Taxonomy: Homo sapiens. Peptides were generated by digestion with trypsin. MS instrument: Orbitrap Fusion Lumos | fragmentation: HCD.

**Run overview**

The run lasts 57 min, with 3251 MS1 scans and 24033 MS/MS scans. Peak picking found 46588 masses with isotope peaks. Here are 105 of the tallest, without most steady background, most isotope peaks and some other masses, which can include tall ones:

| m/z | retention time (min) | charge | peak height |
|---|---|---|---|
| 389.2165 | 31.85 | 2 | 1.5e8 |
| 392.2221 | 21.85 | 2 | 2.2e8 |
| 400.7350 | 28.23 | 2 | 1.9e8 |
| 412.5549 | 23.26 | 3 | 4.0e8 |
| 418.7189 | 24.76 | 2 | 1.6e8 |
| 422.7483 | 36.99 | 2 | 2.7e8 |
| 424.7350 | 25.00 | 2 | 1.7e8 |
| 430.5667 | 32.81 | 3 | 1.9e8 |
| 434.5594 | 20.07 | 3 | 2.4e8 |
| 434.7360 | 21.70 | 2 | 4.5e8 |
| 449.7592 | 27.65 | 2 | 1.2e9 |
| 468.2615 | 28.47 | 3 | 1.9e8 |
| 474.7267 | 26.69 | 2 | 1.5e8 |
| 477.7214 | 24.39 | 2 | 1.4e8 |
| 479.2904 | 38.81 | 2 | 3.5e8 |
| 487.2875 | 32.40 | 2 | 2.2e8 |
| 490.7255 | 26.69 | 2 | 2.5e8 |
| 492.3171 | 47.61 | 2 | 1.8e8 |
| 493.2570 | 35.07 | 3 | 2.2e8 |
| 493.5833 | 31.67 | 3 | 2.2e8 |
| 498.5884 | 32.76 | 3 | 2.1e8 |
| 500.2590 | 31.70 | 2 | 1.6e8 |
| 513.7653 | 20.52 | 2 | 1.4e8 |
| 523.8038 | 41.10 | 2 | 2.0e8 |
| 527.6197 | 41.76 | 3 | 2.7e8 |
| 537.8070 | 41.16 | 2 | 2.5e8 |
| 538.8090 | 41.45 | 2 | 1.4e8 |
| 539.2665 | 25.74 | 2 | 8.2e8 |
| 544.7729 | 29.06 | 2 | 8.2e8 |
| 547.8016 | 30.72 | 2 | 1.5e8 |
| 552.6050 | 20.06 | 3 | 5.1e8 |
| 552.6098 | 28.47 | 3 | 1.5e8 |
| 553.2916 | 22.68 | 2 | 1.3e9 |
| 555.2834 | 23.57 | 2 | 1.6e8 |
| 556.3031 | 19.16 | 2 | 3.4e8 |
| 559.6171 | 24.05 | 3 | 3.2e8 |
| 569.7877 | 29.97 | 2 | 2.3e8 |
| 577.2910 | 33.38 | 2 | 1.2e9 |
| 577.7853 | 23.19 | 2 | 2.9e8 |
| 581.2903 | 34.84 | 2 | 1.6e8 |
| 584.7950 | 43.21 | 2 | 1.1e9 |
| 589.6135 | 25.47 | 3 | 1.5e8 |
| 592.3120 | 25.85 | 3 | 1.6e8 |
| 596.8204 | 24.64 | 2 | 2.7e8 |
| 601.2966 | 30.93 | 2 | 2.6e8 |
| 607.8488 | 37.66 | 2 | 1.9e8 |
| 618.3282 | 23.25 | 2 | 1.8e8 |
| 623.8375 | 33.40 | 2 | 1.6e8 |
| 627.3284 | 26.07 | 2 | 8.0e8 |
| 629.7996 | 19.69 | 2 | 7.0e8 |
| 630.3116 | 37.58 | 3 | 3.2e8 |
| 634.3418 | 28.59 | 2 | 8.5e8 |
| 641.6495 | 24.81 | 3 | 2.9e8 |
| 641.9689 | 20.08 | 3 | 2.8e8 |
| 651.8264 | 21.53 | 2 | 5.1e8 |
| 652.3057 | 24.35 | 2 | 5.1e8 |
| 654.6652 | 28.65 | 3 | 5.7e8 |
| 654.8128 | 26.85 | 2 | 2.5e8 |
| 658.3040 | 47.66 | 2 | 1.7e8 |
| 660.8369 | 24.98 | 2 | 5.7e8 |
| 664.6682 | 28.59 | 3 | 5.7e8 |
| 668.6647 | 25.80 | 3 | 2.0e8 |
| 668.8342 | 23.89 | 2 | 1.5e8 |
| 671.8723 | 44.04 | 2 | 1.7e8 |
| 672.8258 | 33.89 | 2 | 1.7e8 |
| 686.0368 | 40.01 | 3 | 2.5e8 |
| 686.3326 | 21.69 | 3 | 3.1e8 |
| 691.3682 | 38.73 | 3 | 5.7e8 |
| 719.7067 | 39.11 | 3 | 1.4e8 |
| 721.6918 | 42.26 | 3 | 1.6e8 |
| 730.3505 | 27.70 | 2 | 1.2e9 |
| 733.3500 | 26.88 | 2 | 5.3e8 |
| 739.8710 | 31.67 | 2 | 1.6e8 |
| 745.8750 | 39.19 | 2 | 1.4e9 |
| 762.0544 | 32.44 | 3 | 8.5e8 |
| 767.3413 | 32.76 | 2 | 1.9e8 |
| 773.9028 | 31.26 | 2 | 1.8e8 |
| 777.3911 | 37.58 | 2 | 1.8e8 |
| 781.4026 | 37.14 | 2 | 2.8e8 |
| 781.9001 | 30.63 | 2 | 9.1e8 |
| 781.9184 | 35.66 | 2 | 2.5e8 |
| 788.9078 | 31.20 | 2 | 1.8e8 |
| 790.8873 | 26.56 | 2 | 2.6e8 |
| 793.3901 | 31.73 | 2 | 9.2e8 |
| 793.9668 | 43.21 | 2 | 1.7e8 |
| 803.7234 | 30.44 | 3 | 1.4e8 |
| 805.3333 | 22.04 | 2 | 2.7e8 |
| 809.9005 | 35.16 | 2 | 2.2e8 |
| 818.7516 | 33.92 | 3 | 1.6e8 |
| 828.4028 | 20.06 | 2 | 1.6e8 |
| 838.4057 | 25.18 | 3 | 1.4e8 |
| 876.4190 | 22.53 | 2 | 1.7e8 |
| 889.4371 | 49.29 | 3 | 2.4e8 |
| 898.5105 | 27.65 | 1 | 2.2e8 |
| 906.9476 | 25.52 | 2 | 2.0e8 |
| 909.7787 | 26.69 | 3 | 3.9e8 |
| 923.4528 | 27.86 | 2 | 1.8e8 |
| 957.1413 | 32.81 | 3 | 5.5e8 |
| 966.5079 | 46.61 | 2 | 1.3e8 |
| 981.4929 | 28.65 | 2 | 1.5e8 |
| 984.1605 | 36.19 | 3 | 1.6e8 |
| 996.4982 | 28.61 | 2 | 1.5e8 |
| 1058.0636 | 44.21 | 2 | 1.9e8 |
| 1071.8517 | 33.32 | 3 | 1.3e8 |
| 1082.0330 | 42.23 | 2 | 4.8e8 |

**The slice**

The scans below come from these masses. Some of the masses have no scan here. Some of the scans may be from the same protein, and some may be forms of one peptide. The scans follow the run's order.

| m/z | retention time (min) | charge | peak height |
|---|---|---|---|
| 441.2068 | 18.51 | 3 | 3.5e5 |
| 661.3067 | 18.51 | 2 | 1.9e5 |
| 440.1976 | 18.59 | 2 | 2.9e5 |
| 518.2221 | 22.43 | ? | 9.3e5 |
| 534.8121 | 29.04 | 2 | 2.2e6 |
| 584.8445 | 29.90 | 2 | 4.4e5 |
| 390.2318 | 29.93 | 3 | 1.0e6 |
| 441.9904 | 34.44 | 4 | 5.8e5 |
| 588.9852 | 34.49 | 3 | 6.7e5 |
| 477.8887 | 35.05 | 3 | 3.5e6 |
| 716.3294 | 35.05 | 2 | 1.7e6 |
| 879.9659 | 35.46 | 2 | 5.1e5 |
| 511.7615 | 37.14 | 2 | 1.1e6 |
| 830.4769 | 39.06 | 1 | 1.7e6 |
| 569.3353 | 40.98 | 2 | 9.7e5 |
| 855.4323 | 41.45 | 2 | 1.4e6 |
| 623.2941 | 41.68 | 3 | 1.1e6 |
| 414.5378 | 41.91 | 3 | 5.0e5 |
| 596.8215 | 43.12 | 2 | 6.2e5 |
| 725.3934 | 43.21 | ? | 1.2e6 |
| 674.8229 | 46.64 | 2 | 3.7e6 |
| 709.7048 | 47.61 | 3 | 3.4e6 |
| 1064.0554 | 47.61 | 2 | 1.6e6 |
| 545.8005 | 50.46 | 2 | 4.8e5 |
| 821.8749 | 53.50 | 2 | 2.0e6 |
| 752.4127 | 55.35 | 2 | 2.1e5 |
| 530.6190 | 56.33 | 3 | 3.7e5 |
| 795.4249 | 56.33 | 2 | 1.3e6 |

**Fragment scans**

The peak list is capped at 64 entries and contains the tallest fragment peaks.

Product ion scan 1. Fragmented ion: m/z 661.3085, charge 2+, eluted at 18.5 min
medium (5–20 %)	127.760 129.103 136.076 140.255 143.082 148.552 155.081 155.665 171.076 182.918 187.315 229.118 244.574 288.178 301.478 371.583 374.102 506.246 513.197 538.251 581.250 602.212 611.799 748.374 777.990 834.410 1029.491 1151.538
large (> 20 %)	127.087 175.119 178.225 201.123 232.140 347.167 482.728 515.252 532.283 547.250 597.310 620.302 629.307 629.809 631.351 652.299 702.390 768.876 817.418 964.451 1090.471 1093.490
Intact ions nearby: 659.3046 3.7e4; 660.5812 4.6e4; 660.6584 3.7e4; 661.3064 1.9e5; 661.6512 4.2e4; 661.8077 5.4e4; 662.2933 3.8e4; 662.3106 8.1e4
Possible peptides:
1. EVEM(ox)DAVGKDGR (99%)
From: Carbamoyl-phosphate synthase [ammonia], mitochondrial (CPS1, P31327)
Explained peaks: 232.140: y2, 532.283: y5, 629.809: precursor-CH4SO++ iso1, 629.307: precursor-CH4SO++, 652.299: precursor-H2O++, 631.351: y6, 702.390: y7, 201.123: a2, 817.418: y8, 547.250: y10++, 347.167: y3, 1090.471: b10, 1093.490: y10, 175.119: y1, 515.252: y5-NH3, 964.451: y9, 482.728: y9++, 1029.491: y10-CH4SO, 602.212: b5-H2O, 229.118: b2

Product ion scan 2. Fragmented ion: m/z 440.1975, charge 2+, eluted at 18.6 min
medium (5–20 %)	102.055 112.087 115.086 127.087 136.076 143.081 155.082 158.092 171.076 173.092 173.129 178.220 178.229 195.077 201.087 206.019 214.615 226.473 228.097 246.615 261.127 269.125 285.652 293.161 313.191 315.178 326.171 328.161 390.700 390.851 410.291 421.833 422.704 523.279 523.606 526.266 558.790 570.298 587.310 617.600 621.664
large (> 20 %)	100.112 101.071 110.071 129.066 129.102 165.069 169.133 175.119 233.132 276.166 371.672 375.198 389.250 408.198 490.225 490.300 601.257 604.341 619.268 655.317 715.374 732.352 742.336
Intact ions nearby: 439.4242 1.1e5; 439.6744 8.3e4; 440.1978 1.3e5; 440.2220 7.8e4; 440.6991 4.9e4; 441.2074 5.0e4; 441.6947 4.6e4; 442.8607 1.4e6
Possible peptides:
1. M(ox)IEDAER (99%)
From: Cystathionine beta-synthase (CBS, P35520)
Explained peaks: 619.268: y5, 175.119: y1, 233.132: a2, 375.198: y3, 408.198: precursor-CH4SO++, 490.225: y4, 601.257: y5-H2O, 732.352: y6, 102.055: imm. E, 158.092: y1-NH3, 112.087: imm. R-NH3, 261.127: b2, 326.171: b3-CH4SO

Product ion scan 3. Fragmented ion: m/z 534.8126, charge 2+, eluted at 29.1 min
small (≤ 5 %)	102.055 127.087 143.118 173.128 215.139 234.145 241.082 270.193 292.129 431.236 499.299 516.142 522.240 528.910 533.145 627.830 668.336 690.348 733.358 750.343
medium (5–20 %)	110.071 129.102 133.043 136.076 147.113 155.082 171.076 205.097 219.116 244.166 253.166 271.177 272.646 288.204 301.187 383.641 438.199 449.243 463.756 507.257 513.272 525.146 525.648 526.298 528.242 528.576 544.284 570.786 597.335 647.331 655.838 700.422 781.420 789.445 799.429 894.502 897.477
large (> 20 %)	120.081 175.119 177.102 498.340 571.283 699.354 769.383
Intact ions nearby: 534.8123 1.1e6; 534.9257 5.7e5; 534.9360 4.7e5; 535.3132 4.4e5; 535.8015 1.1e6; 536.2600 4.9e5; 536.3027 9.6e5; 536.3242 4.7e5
Possible peptides:
1. LRDADPILR (98%)
From: Carbamoyl-phosphate synthase [ammonia], mitochondrial (CPS1, P31327)
Explained peaks: 571.283: b5, 498.340: y4, 175.119: y1, 799.429: y7, 253.166: b2-NH3, 781.420: b7, 894.502: b8, 526.298: precursor-NH3++, 288.204: y2, 271.177: y2-NH3, 668.336: b6, 270.193: b2

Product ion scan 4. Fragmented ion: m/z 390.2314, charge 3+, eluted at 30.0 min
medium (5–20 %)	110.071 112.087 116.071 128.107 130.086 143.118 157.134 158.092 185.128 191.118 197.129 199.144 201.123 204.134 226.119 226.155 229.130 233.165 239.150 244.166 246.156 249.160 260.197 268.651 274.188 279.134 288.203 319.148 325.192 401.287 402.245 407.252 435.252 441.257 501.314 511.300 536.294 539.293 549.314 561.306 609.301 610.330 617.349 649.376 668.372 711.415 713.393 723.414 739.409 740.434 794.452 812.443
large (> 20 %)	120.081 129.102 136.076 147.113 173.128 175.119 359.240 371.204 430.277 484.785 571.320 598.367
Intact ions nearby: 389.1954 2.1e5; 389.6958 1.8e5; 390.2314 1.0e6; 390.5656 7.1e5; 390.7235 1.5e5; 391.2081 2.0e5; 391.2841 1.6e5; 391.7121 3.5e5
Possible peptides:
1. SIVRDPAALAR (99%)
From: Galactose-3-O-sulfotransferase 4 (GAL3ST4, Q96RP7)
Explained peaks: 173.128: a2, 484.785: y9++, 175.119: y1, 430.277: y4, 598.367: y6, 571.320: b5, 371.204: internal VRD, 359.240: y3, 246.156: y2, 201.123: b2, 501.314: y5, 158.092: y1-NH3, 157.134: internal AL-CO, 229.130: y2-NH3, 739.409: b7, 713.393: y7, 668.372: b6, 185.128: internal AL, 711.415: a7, 435.252: y8++, 112.087: imm. R-NH3

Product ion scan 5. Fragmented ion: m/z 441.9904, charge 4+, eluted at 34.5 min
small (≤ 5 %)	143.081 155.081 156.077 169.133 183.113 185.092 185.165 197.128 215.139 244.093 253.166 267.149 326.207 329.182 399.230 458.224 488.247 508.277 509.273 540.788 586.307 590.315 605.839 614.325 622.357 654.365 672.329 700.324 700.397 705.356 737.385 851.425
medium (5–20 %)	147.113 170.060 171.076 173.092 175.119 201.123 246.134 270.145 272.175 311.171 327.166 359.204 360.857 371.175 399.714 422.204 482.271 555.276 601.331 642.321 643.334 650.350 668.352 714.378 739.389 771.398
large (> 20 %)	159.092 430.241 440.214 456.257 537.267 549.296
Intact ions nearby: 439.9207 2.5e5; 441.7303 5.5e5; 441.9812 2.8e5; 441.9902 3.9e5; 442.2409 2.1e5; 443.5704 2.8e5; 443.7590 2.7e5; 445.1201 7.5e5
Possible peptides:
1. EAKEPLWIRPDAPSR (99%)
From: Cystathionine beta-synthase (CBS, P35520)
Explained peaks: 549.296: y9++, 456.257: y8++, 159.092: imm. W, 430.241: y4, 440.214: b4-H2O, 537.267: b5-H2O, 642.321: y6, 175.119: y1, 359.204: y3, 650.350: b6-H2O, 482.271: internal IRPD, 311.171: b3-H2O, 555.276: b5, 173.092: a2, 399.714: y7++, 654.365: y11++, 329.182: b3, 605.839: y10++, 540.788: y9-NH3++, 185.092: internal PS, 458.224: b4

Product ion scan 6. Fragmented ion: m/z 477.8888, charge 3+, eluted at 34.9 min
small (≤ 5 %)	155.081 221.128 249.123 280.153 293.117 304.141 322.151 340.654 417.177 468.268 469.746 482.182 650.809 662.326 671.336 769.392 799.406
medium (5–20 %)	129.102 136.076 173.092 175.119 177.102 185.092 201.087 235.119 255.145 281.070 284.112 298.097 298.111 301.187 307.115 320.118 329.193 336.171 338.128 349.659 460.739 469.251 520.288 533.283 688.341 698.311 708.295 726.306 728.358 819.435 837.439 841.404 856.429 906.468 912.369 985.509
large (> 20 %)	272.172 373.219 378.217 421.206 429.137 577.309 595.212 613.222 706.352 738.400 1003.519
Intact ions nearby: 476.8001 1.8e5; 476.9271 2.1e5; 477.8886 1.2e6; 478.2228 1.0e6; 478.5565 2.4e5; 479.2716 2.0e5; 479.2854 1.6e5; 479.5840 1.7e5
Possible peptides:
1. MC(cam)HPSIEGFTPR (99%)
From: Carbamoyl-phosphate synthase [ammonia], mitochondrial (CPS1, P31327)
Explained peaks: 577.309: y5, 706.352: y6, 272.172: y2, 429.137: b3, 613.222: b5, 373.219: y3, 595.212: b5-H2O, 1003.519: y9, 688.341: y6-H2O, 175.119: y1, 520.288: y4, 255.145: y2-NH3, 298.097: internal C(cam)H, 708.295: b6-H2O, 307.115: b5++, 726.306: b6, 819.435: y7, 912.369: b8, 698.311: a6, 906.468: y8, 298.111: b5-H2O++, 235.119: internal HP, 985.509: y9-H2O, 185.092: internal PS, 280.153: y5-H2O++, 650.809: y11++, 322.151: internal HPS, 304.141: internal HPS-H2O, 482.182: internal C(cam)HPS, 249.123: internal FT, 221.128: internal FT-CO

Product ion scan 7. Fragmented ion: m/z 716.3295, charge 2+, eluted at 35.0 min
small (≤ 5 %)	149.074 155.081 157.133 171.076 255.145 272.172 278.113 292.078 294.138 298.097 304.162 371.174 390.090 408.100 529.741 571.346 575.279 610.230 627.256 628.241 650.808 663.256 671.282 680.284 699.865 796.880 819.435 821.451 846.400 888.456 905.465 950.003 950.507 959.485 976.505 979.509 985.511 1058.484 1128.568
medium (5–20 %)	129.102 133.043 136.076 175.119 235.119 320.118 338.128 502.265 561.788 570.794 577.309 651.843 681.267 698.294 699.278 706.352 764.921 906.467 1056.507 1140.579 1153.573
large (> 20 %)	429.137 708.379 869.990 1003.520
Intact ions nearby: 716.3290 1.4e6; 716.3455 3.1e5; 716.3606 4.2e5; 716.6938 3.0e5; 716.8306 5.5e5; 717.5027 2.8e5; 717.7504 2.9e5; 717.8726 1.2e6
The same neutral mass as scan 6, in a different charge state and at about the same time. Recurring here: that scan's y1, y2, y5, y6, y7, y8, y9 and y11++.
Possible peptides:
1. MC(cam)HPSIEGFTPR (99%)
From: Carbamoyl-phosphate synthase [ammonia], mitochondrial (CPS1, P31327)
Explained peaks: 1003.520: y9, 429.137: b3, 561.788: y10-H2O++, 906.467: y8, 570.794: y10++, 1140.579: y10, 175.119: y1, 706.352: y6, 577.309: y5, 502.265: y9++, 235.119: internal HP, 133.043: imm. C(cam), 985.511: y9-H2O, 298.097: internal C(cam)H, 292.078: b2, 819.435: y7, 255.145: y2-NH3, 650.808: y11++, 888.456: y8-H2O, 272.172: y2

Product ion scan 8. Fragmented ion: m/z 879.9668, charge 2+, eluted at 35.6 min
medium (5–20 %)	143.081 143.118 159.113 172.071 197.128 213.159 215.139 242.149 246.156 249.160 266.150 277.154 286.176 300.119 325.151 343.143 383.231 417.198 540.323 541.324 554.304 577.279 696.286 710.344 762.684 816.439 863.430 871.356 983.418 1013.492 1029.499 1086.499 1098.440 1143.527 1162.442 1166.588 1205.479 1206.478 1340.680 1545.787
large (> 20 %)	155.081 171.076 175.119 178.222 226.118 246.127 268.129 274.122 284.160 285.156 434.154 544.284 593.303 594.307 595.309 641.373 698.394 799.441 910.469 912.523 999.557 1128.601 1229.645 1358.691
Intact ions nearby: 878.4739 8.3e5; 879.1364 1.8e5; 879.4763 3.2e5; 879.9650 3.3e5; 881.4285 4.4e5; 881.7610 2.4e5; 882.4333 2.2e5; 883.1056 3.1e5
Possible peptides:
1. LTSVETESLTGPQAVAR (99%)
From: Tensin-2 (TNS2, Q63HR2)
Explained peaks: 799.441: y8, 1229.645: y12, 698.394: y7, 999.557: y10, 1358.691: y13, 1128.601: y11, 284.160: b3-H2O, 912.523: y9, 175.119: y1, 641.373: y6, 226.118: internal PQ, 155.081: internal GP, 215.139: b2, 1340.680: y13-H2O, 417.198: internal TSVE, 383.231: b4-H2O, 197.128: b2-H2O, 242.149: internal AVA, 246.156: y2

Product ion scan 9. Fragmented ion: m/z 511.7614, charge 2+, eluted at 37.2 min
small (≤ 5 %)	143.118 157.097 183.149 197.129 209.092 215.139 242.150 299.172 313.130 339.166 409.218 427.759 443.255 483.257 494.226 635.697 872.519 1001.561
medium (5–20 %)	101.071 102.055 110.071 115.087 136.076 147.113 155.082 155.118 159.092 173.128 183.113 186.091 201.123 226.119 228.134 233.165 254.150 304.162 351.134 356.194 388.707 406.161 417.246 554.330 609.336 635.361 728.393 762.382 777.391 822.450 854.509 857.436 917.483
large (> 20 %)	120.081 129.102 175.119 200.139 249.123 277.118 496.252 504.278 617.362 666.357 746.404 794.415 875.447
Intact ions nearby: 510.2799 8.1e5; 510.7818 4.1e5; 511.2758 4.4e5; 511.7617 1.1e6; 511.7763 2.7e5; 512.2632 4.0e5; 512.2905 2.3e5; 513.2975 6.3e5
Possible peptides:
1. FEELSLER (99%)
From: Carbamoyl-phosphate synthase [ammonia], mitochondrial (CPS1, P31327)
Explained peaks: 746.404: y6, 120.081: imm. F, 249.123: a2, 277.118: b2, 504.278: y4, 617.362: y5, 875.447: y7, 175.119: y1, 406.161: b3, 173.128: internal LS-CO, 728.393: y6-H2O, 857.436: y7-H2O, 201.123: internal LS, 183.113: internal LS-H2O, 417.246: y3, 102.055: imm. E, 304.162: y2

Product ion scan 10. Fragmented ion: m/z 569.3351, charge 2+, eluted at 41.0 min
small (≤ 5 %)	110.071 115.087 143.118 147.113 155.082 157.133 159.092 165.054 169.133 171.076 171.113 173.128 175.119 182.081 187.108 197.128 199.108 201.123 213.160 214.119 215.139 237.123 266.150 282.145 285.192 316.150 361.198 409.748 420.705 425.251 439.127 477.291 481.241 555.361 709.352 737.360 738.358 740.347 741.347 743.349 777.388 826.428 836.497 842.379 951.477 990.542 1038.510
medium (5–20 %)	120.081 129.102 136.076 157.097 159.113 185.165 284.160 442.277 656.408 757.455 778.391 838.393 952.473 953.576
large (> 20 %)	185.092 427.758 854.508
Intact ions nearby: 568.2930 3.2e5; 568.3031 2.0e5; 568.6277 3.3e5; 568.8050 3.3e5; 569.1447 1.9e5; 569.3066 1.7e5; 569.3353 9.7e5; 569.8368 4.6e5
Possible peptides:
1. SPVPTTLPGLR (99%)
From: Tensin-2 (TNS2, Q63HR2)
Explained peaks: 854.508: y8, 427.758: y8++, 185.092: b2, 284.160: b3, 157.097: a2, 442.277: y4, 757.455: y7, 656.408: y6, 953.576: y9, 175.119: y1, 199.108: internal PT, 171.113: internal GL, 555.361: y5, 143.118: internal GL-CO, 266.150: b3-H2O, 836.497: y8-H2O, 197.128: internal PV, 169.133: internal PV-CO, 425.251: y4-NH3, 477.291: y9++, 215.139: internal TL, 155.082: internal PG

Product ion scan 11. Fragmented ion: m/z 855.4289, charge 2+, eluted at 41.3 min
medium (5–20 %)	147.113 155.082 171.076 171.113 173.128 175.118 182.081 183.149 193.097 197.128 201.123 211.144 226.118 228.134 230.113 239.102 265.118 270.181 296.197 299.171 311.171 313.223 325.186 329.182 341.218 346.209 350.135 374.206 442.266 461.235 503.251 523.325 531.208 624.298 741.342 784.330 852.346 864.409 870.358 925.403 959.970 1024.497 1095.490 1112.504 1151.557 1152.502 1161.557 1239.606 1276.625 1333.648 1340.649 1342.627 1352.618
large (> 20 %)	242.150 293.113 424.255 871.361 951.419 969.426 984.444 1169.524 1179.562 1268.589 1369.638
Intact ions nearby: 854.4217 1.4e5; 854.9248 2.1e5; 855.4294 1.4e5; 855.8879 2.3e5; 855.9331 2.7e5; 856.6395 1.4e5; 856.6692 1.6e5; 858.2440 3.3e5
Possible peptides:
1. GALVTVGQLSC(cam)YDQAK (99%)
From: Mitochondrial dicarboxylate carrier (SLC25A10, Q9UBX3)
Explained peaks: 1169.524: y10, 1369.638: y12, 871.361: y7, 242.150: b3, 424.255: b5-H2O, 1268.589: y11, 984.444: y8, 341.218: b4, 313.223: a4, 461.235: y4, 1152.502: y10-NH3, 442.266: b5, 624.298: y5, 201.123: y2-NH3, 784.330: y6, 523.325: b6-H2O, 1112.504: y9, 329.182: y3-NH3, 299.171: internal GQL, 346.209: y3, 1352.618: y12-NH3, 147.113: y1

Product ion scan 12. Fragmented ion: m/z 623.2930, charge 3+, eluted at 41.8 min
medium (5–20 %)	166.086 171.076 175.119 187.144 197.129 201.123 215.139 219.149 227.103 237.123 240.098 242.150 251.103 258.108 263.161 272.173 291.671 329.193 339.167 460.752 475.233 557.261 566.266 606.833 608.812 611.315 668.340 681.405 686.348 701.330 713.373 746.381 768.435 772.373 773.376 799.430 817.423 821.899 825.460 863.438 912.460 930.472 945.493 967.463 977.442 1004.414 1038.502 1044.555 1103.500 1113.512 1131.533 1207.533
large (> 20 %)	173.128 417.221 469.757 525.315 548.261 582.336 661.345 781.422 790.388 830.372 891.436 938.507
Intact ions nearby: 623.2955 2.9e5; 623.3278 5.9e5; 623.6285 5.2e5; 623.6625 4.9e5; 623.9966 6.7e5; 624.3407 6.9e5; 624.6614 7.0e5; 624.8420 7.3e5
Possible peptides:
1. KC(cam)VSPEEFTEIMNQR (99%)
From: Hydroxymethylglutaryl-CoA synthase, mitochondrial (HMGCS2, P54868)
Explained peaks: 548.261: y4, 661.345: y5, 830.372: b7, 790.388: y6, 891.436: y7, 417.221: y3, 701.330: b6, 175.119: y1, 1207.533: b10, 977.442: b8, 475.233: b4, 772.373: y6-H2O, 1038.502: y8

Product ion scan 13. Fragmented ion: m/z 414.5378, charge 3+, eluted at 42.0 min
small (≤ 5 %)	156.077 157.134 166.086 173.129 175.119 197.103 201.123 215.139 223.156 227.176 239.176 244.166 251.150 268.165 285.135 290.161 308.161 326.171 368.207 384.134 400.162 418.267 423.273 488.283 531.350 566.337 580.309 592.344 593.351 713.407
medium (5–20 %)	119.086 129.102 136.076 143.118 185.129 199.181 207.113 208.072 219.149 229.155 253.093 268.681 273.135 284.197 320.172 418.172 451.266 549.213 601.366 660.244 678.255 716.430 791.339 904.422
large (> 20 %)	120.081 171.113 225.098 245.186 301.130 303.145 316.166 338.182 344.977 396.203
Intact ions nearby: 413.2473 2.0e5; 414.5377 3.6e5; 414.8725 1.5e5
Possible peptides:
1. LSHILEMDHF (99%)
From: Cystathionine beta-synthase (CBS, P35520)
Explained peaks: 338.182: b3, 120.081: imm. F, 303.145: y2, 451.266: b4, 549.213: y4, 320.172: b3-H2O, 791.339: y6, 678.255: y5, 904.422: y7, 660.244: y5-H2O, 418.172: y3, 384.134: internal MDH, 201.123: b2, 285.135: y2-H2O, 400.162: y3-H2O, 423.273: a4, 166.086: y1, 173.129: a2

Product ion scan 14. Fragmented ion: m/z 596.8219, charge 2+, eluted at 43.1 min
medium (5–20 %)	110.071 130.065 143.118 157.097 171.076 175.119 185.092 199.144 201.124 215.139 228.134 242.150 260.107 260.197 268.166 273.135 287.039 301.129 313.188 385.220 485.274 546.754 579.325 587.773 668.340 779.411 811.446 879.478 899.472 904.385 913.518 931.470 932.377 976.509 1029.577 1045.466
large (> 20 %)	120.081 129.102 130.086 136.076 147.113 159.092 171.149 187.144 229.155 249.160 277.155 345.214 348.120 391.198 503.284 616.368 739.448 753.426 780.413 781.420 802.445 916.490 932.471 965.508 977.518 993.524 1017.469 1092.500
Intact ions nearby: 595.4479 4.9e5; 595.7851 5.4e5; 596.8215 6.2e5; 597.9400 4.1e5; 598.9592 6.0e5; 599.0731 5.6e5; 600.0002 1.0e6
Possible peptides:
1. YLNWIGTPTK (99%)
From: 6-phosphofructo-2-kinase/fructose-2,6-bisphosphatase 1 (PFKFB1, P16118)
Explained peaks: 249.160: a2, 136.076: imm. Y, 916.490: y8, 147.113: y1, 345.214: y3, 129.102: y1-H2O, 616.368: y6, 802.445: y7, 503.284: y5, 277.155: b2, 130.086: y1-NH3, 391.198: b3, 159.092: imm. W, 1029.577: y9, 485.274: y5-H2O, 899.472: y8-NH3

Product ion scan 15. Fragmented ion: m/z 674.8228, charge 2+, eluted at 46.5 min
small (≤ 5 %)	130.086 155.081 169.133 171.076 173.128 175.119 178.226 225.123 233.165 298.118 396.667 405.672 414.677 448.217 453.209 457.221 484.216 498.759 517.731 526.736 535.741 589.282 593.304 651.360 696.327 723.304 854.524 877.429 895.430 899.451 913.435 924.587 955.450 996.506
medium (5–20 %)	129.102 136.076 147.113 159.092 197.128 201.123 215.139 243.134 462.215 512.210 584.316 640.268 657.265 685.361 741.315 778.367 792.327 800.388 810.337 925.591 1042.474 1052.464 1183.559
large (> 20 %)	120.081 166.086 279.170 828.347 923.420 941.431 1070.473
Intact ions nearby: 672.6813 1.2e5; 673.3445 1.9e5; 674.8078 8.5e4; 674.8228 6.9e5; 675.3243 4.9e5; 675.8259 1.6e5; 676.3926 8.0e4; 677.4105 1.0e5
Possible peptides:
1. DGTTHQTSLELF (99%)
From: Argininosuccinate synthase (ASS1, P00966)
Explained peaks: 1070.473: b10, 166.086: y1, 120.081: imm. F, 279.170: y2, 923.420: b9-H2O, 941.431: b9, 828.347: b8, 640.268: b6, 810.337: b8-H2O, 741.315: b7, 1052.464: b10-H2O, 1183.559: b11, 243.134: internal LE, 215.139: internal LE-CO, 512.210: b5, 1042.474: a10, 201.123: internal SL, 462.215: b9-H2O++, 535.741: b10++, 723.304: b7-H2O, 405.672: b8-H2O++, 913.435: a9, 526.736: b10-H2O++, 173.128: internal SL-CO, 414.677: b8++, 484.216: a5, 225.123: internal LE-H2O

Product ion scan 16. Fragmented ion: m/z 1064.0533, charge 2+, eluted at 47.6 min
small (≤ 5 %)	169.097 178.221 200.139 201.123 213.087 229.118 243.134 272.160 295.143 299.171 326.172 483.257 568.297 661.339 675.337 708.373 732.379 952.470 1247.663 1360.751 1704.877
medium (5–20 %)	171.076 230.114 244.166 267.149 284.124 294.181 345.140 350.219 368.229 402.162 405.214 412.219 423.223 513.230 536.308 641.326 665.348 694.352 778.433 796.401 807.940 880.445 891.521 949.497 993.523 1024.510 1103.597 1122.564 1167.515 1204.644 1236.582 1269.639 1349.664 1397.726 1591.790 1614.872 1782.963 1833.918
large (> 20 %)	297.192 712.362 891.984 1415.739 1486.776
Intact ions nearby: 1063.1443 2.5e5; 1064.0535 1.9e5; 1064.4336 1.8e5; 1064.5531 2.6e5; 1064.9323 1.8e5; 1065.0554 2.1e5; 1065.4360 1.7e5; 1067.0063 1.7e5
Possible peptides:
1. TQDPAKAPNTPDILEIEFK (99%)
From: Argininosuccinate synthase (ASS1, P00966)
Explained peaks: 1415.739: y12, 1486.776: y13, 712.362: b7, 891.984: y16++, 297.192: internal PAK, 1103.597: y9, 694.352: b7-H2O, 294.181: y2, 368.229: internal PAKA, 345.140: b3, 536.308: y4, 412.219: internal DPAK, 230.114: b2, 513.230: b5, 778.433: y6, 423.223: y3, 405.214: y3-H2O, 1024.510: b10, 1204.644: y10, 641.326: b6, 891.521: y7, 1614.872: y14, 665.348: y5, 284.124: internal DPA, 1236.582: b12, 949.497: y17++, 796.401: b15++, 807.940: y14++, 1782.963: y16, 1397.726: y12-H2O, 1591.790: b15, 1833.918: b17, 1349.664: b13, 213.087: b2-NH3, 675.337: b13++, 201.123: internal DI-CO, 200.139: internal AK, 169.097: internal PA, 243.134: internal LE, 326.172: internal PDI, 229.118: internal DI, 1704.877: b16, 568.297: internal PDILE, 708.373: y12++

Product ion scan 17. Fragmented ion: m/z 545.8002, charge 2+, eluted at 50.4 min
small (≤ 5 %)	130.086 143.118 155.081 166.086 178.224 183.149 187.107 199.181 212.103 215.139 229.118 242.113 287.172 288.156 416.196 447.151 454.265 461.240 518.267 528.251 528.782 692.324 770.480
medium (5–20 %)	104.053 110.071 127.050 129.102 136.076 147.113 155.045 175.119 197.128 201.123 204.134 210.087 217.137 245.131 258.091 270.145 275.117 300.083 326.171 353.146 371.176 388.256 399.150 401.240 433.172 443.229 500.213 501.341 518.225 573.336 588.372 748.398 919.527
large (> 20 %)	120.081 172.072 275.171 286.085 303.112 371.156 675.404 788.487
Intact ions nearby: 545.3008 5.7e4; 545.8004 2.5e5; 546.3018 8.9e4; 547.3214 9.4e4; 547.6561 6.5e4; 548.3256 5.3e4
Possible peptides:
1. GNMLSSLLAGK (99%)
From: Cystathionine beta-synthase (CBS, P35520)
Explained peaks: 675.404: y7, 172.072: b2, 788.487: y8, 303.112: b3, 286.085: b3-NH3, 275.171: y3, 919.527: y9, 588.372: y6, 204.134: y2, 104.053: imm. M, 388.256: y4, 155.045: b2-NH3, 129.102: y1-H2O, 201.123: internal LS, 217.137: internal ML-CO, 501.341: y5, 270.145: internal LSS-H2O, 275.117: a3, 245.131: internal ML, 401.240: internal LSSL, 147.113: y1, 130.086: y1-NH3, 187.107: y2-NH3, 288.156: internal LSS, 416.196: b4, 770.480: y8-H2O

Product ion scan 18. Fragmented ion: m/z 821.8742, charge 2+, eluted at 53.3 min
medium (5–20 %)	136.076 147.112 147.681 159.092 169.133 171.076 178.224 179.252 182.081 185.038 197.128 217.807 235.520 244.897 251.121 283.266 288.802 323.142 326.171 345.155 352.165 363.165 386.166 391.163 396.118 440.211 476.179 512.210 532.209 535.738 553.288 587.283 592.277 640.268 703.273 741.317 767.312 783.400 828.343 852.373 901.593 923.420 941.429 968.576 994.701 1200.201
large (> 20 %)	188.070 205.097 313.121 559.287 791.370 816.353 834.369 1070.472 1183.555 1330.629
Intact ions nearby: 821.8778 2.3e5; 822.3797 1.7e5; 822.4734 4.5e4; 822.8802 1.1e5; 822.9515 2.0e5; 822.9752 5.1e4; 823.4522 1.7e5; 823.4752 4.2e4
Relative to scan 15, the neutral mass is about 294.10 Da heavier. Recurring here: that scan's b5, b6, b7, b8, b9, b10, b10++ and b11.
Possible peptides:
1. DGTTHQTSLELFMY (99%)
From: Argininosuccinate synthase (ASS1, P00966)
Explained peaks: 1070.472: b10, 1183.555: b11, 313.121: y2, 1330.629: b12, 535.738: b10++, 923.420: b9-H2O, 640.268: b6, 941.429: b9, 741.317: b7, 136.076: imm. Y, 828.343: b8, 182.081: y1, 512.210: b5, 592.277: b11++

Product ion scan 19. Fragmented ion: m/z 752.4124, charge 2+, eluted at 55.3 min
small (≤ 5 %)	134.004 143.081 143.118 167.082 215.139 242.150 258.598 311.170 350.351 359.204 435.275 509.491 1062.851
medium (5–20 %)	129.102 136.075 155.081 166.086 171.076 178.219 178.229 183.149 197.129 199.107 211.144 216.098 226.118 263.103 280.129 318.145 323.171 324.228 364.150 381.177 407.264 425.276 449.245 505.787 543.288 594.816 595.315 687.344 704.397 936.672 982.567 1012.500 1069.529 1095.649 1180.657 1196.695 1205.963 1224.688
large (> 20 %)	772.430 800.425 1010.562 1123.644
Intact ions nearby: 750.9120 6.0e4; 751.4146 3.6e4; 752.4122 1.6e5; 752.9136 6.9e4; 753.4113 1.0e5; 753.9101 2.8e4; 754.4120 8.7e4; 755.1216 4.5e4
Possible peptides:
1. RTAVDSGIPLLTNF (99%)
From: Carbamoyl-phosphate synthase [ammonia], mitochondrial (CPS1, P31327)
Explained peaks: 800.425: b8, 1010.562: b10, 772.430: a8, 1123.644: b11, 211.144: internal IP, 704.397: y6, 1095.649: a11, 543.288: b5, 687.344: b7, 216.098: internal TN, 982.567: a10, 425.276: internal PLLT, 324.228: internal IPL, 280.129: y2, 1224.688: b12, 263.103: y2-NH3, 381.177: y3, 183.149: internal IP-CO, 449.245: b9++, 364.150: y3-NH3, 1196.695: a12, 166.086: y1, 197.129: internal LT-H2O, 505.787: b10++, 215.139: internal LT

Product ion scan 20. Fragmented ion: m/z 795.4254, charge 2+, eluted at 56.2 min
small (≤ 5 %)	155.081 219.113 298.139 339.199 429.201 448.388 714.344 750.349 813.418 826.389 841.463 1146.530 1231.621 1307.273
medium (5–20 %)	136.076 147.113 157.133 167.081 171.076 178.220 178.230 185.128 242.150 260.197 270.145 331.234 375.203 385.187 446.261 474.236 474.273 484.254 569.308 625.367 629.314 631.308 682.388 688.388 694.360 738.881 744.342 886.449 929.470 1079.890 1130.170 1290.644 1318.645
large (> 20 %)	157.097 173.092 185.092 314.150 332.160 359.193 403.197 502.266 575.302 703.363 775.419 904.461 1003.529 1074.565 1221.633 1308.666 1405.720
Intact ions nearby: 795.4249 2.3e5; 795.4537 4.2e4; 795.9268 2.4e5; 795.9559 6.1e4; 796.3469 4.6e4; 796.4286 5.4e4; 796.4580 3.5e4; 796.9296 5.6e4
Possible peptides:
1. IAPSFAVESIEDALK (99%)
From: Carbamoyl-phosphate synthase [ammonia], mitochondrial (CPS1, P31327)
Explained peaks: 904.461: y8, 1003.529: y9, 1074.565: y10, 703.363: y13++, 775.419: y7, 403.197: internal APSF, 1308.666: y12, 1221.633: y11, 185.092: internal PS, 314.150: internal PSF-H2O, 1405.720: y13, 332.160: internal PSF, 157.097: internal PS-CO, 502.266: y9++, 575.302: y5, 331.234: y3, 147.113: y1, 167.081: internal PS-H2O, 185.128: b2, 688.388: y6, 886.449: y8-H2O, 157.133: a2, 446.261: y4, 631.308: internal PSFAVE, 260.197: y2, 1290.644: y12-H2O, 738.881: y14++, 569.308: b6-H2O, 694.360: y13-H2O++, 219.113: internal FA, 429.201: internal IEDA

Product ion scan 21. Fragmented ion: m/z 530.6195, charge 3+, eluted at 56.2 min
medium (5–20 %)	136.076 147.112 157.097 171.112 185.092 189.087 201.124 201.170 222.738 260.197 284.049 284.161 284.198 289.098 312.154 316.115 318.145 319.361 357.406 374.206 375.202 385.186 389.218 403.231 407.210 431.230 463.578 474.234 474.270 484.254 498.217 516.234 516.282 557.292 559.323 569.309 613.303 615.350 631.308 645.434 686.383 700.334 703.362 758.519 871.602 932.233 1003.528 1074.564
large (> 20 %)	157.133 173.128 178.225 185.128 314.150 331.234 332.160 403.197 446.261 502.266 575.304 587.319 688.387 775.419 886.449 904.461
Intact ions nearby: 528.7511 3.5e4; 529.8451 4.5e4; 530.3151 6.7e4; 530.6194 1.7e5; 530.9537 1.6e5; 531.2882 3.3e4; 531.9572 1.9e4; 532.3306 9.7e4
The same neutral mass as scan 20, in a different charge state and at about the same time. Shared peaks include that scan's y5, y6, y7, y8, y9, y9++, y10 and y13++.
Possible peptides:
1. IAPSFAVESIEDALK (99%)
From: Carbamoyl-phosphate synthase [ammonia], mitochondrial (CPS1, P31327)
Explained peaks: 775.419: y7, 575.304: y5, 904.461: y8, 403.197: internal APSF, 587.319: b6, 688.387: y6, 157.133: a2, 886.449: y8-H2O, 502.266: y9++, 314.150: internal PSF-H2O, 173.128: internal SI-CO, 446.261: y4, 332.160: internal PSF, 331.234: y3, 185.128: b2, 516.282: b5, 559.323: a6, 557.292: y5-H2O, 147.112: y1, 185.092: internal PS, 316.115: internal EDA, 1003.528: y9, 201.124: internal SI, 569.309: b6-H2O, 1074.564: y10, 686.383: b7, 260.197: y2, 631.308: internal PSFAVE, 157.097: internal PS-CO, 703.362: y13++, 171.112: internal AV

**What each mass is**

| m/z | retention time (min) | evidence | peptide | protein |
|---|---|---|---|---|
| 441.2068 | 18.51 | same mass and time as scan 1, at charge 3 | EVEM(ox)DAVGKDGR | CPS1 |
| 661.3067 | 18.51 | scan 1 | EVEM(ox)DAVGKDGR | CPS1 |
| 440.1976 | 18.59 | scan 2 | M(ox)IEDAER | CBS |
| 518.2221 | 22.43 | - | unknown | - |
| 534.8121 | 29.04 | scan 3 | LRDADPILR | CPS1 |
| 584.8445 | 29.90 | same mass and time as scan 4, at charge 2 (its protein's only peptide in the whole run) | SIVRDPAALAR | GAL3ST4 (rests on one peptide) |
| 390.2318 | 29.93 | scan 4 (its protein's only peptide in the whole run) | SIVRDPAALAR | GAL3ST4 (rests on one peptide) |
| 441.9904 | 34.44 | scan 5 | EAKEPLWIRPDAPSR | CBS |
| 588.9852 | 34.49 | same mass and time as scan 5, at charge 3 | EAKEPLWIRPDAPSR | CBS |
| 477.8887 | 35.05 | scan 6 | MC(cam)HPSIEGFTPR | CPS1 |
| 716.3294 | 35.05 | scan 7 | MC(cam)HPSIEGFTPR | CPS1 |
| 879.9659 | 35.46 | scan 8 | LTSVETESLTGPQAVAR | TNS2 |
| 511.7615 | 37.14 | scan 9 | FEELSLER | CPS1 |
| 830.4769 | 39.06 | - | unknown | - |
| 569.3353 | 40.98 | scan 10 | SPVPTTLPGLR | TNS2 |
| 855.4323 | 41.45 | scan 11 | GALVTVGQLSC(cam)YDQAK | SLC25A10 |
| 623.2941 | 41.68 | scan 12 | KC(cam)VSPEEFTEIMNQR | HMGCS2 |
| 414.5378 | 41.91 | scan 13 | LSHILEMDHF | CBS |
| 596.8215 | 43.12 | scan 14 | YLNWIGTPTK | PFKFB1 |
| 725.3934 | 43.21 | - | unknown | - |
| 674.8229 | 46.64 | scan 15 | DGTTHQTSLELF | ASS1 |
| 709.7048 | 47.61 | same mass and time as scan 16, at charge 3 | TQDPAKAPNTPDILEIEFK | ASS1 |
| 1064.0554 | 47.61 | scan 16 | TQDPAKAPNTPDILEIEFK | ASS1 |
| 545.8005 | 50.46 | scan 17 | GNMLSSLLAGK | CBS |
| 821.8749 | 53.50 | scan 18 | DGTTHQTSLELFMY | ASS1 |
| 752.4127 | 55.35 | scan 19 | RTAVDSGIPLLTNF | CPS1 |
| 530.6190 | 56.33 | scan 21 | IAPSFAVESIEDALK | CPS1 |
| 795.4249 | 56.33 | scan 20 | IAPSFAVESIEDALK | CPS1 |

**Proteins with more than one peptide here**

- Scans 1, 3, 6, 7, 9, 19, 20 and 21: 6 peptides of Carbamoyl-phosphate synthase [ammonia], mitochondrial (CPS1, P31327). These scans cover residues 561-575, 815-826, 1032-1039, 1175-1186, 1318-1326 and 1454-1467 of its 1500 residues.
- Scans 2, 5, 13 and 17: 4 peptides of Cystathionine beta-synthase (CBS, P35520). These scans cover residues 37-51, 126-132, 462-472 and 499-508 of its 551 residues.
- Scans 8 and 10: 2 peptides of Tensin-2 (TNS2, Q63HR2). These scans cover residues 1003-1013 and 1281-1297 of its 1409 residues.
- Scans 15, 16 and 18: 3 peptides of Argininosuccinate synthase (ASS1, P00966). These scans cover residues 210-228 and 240-253 of its 412 residues.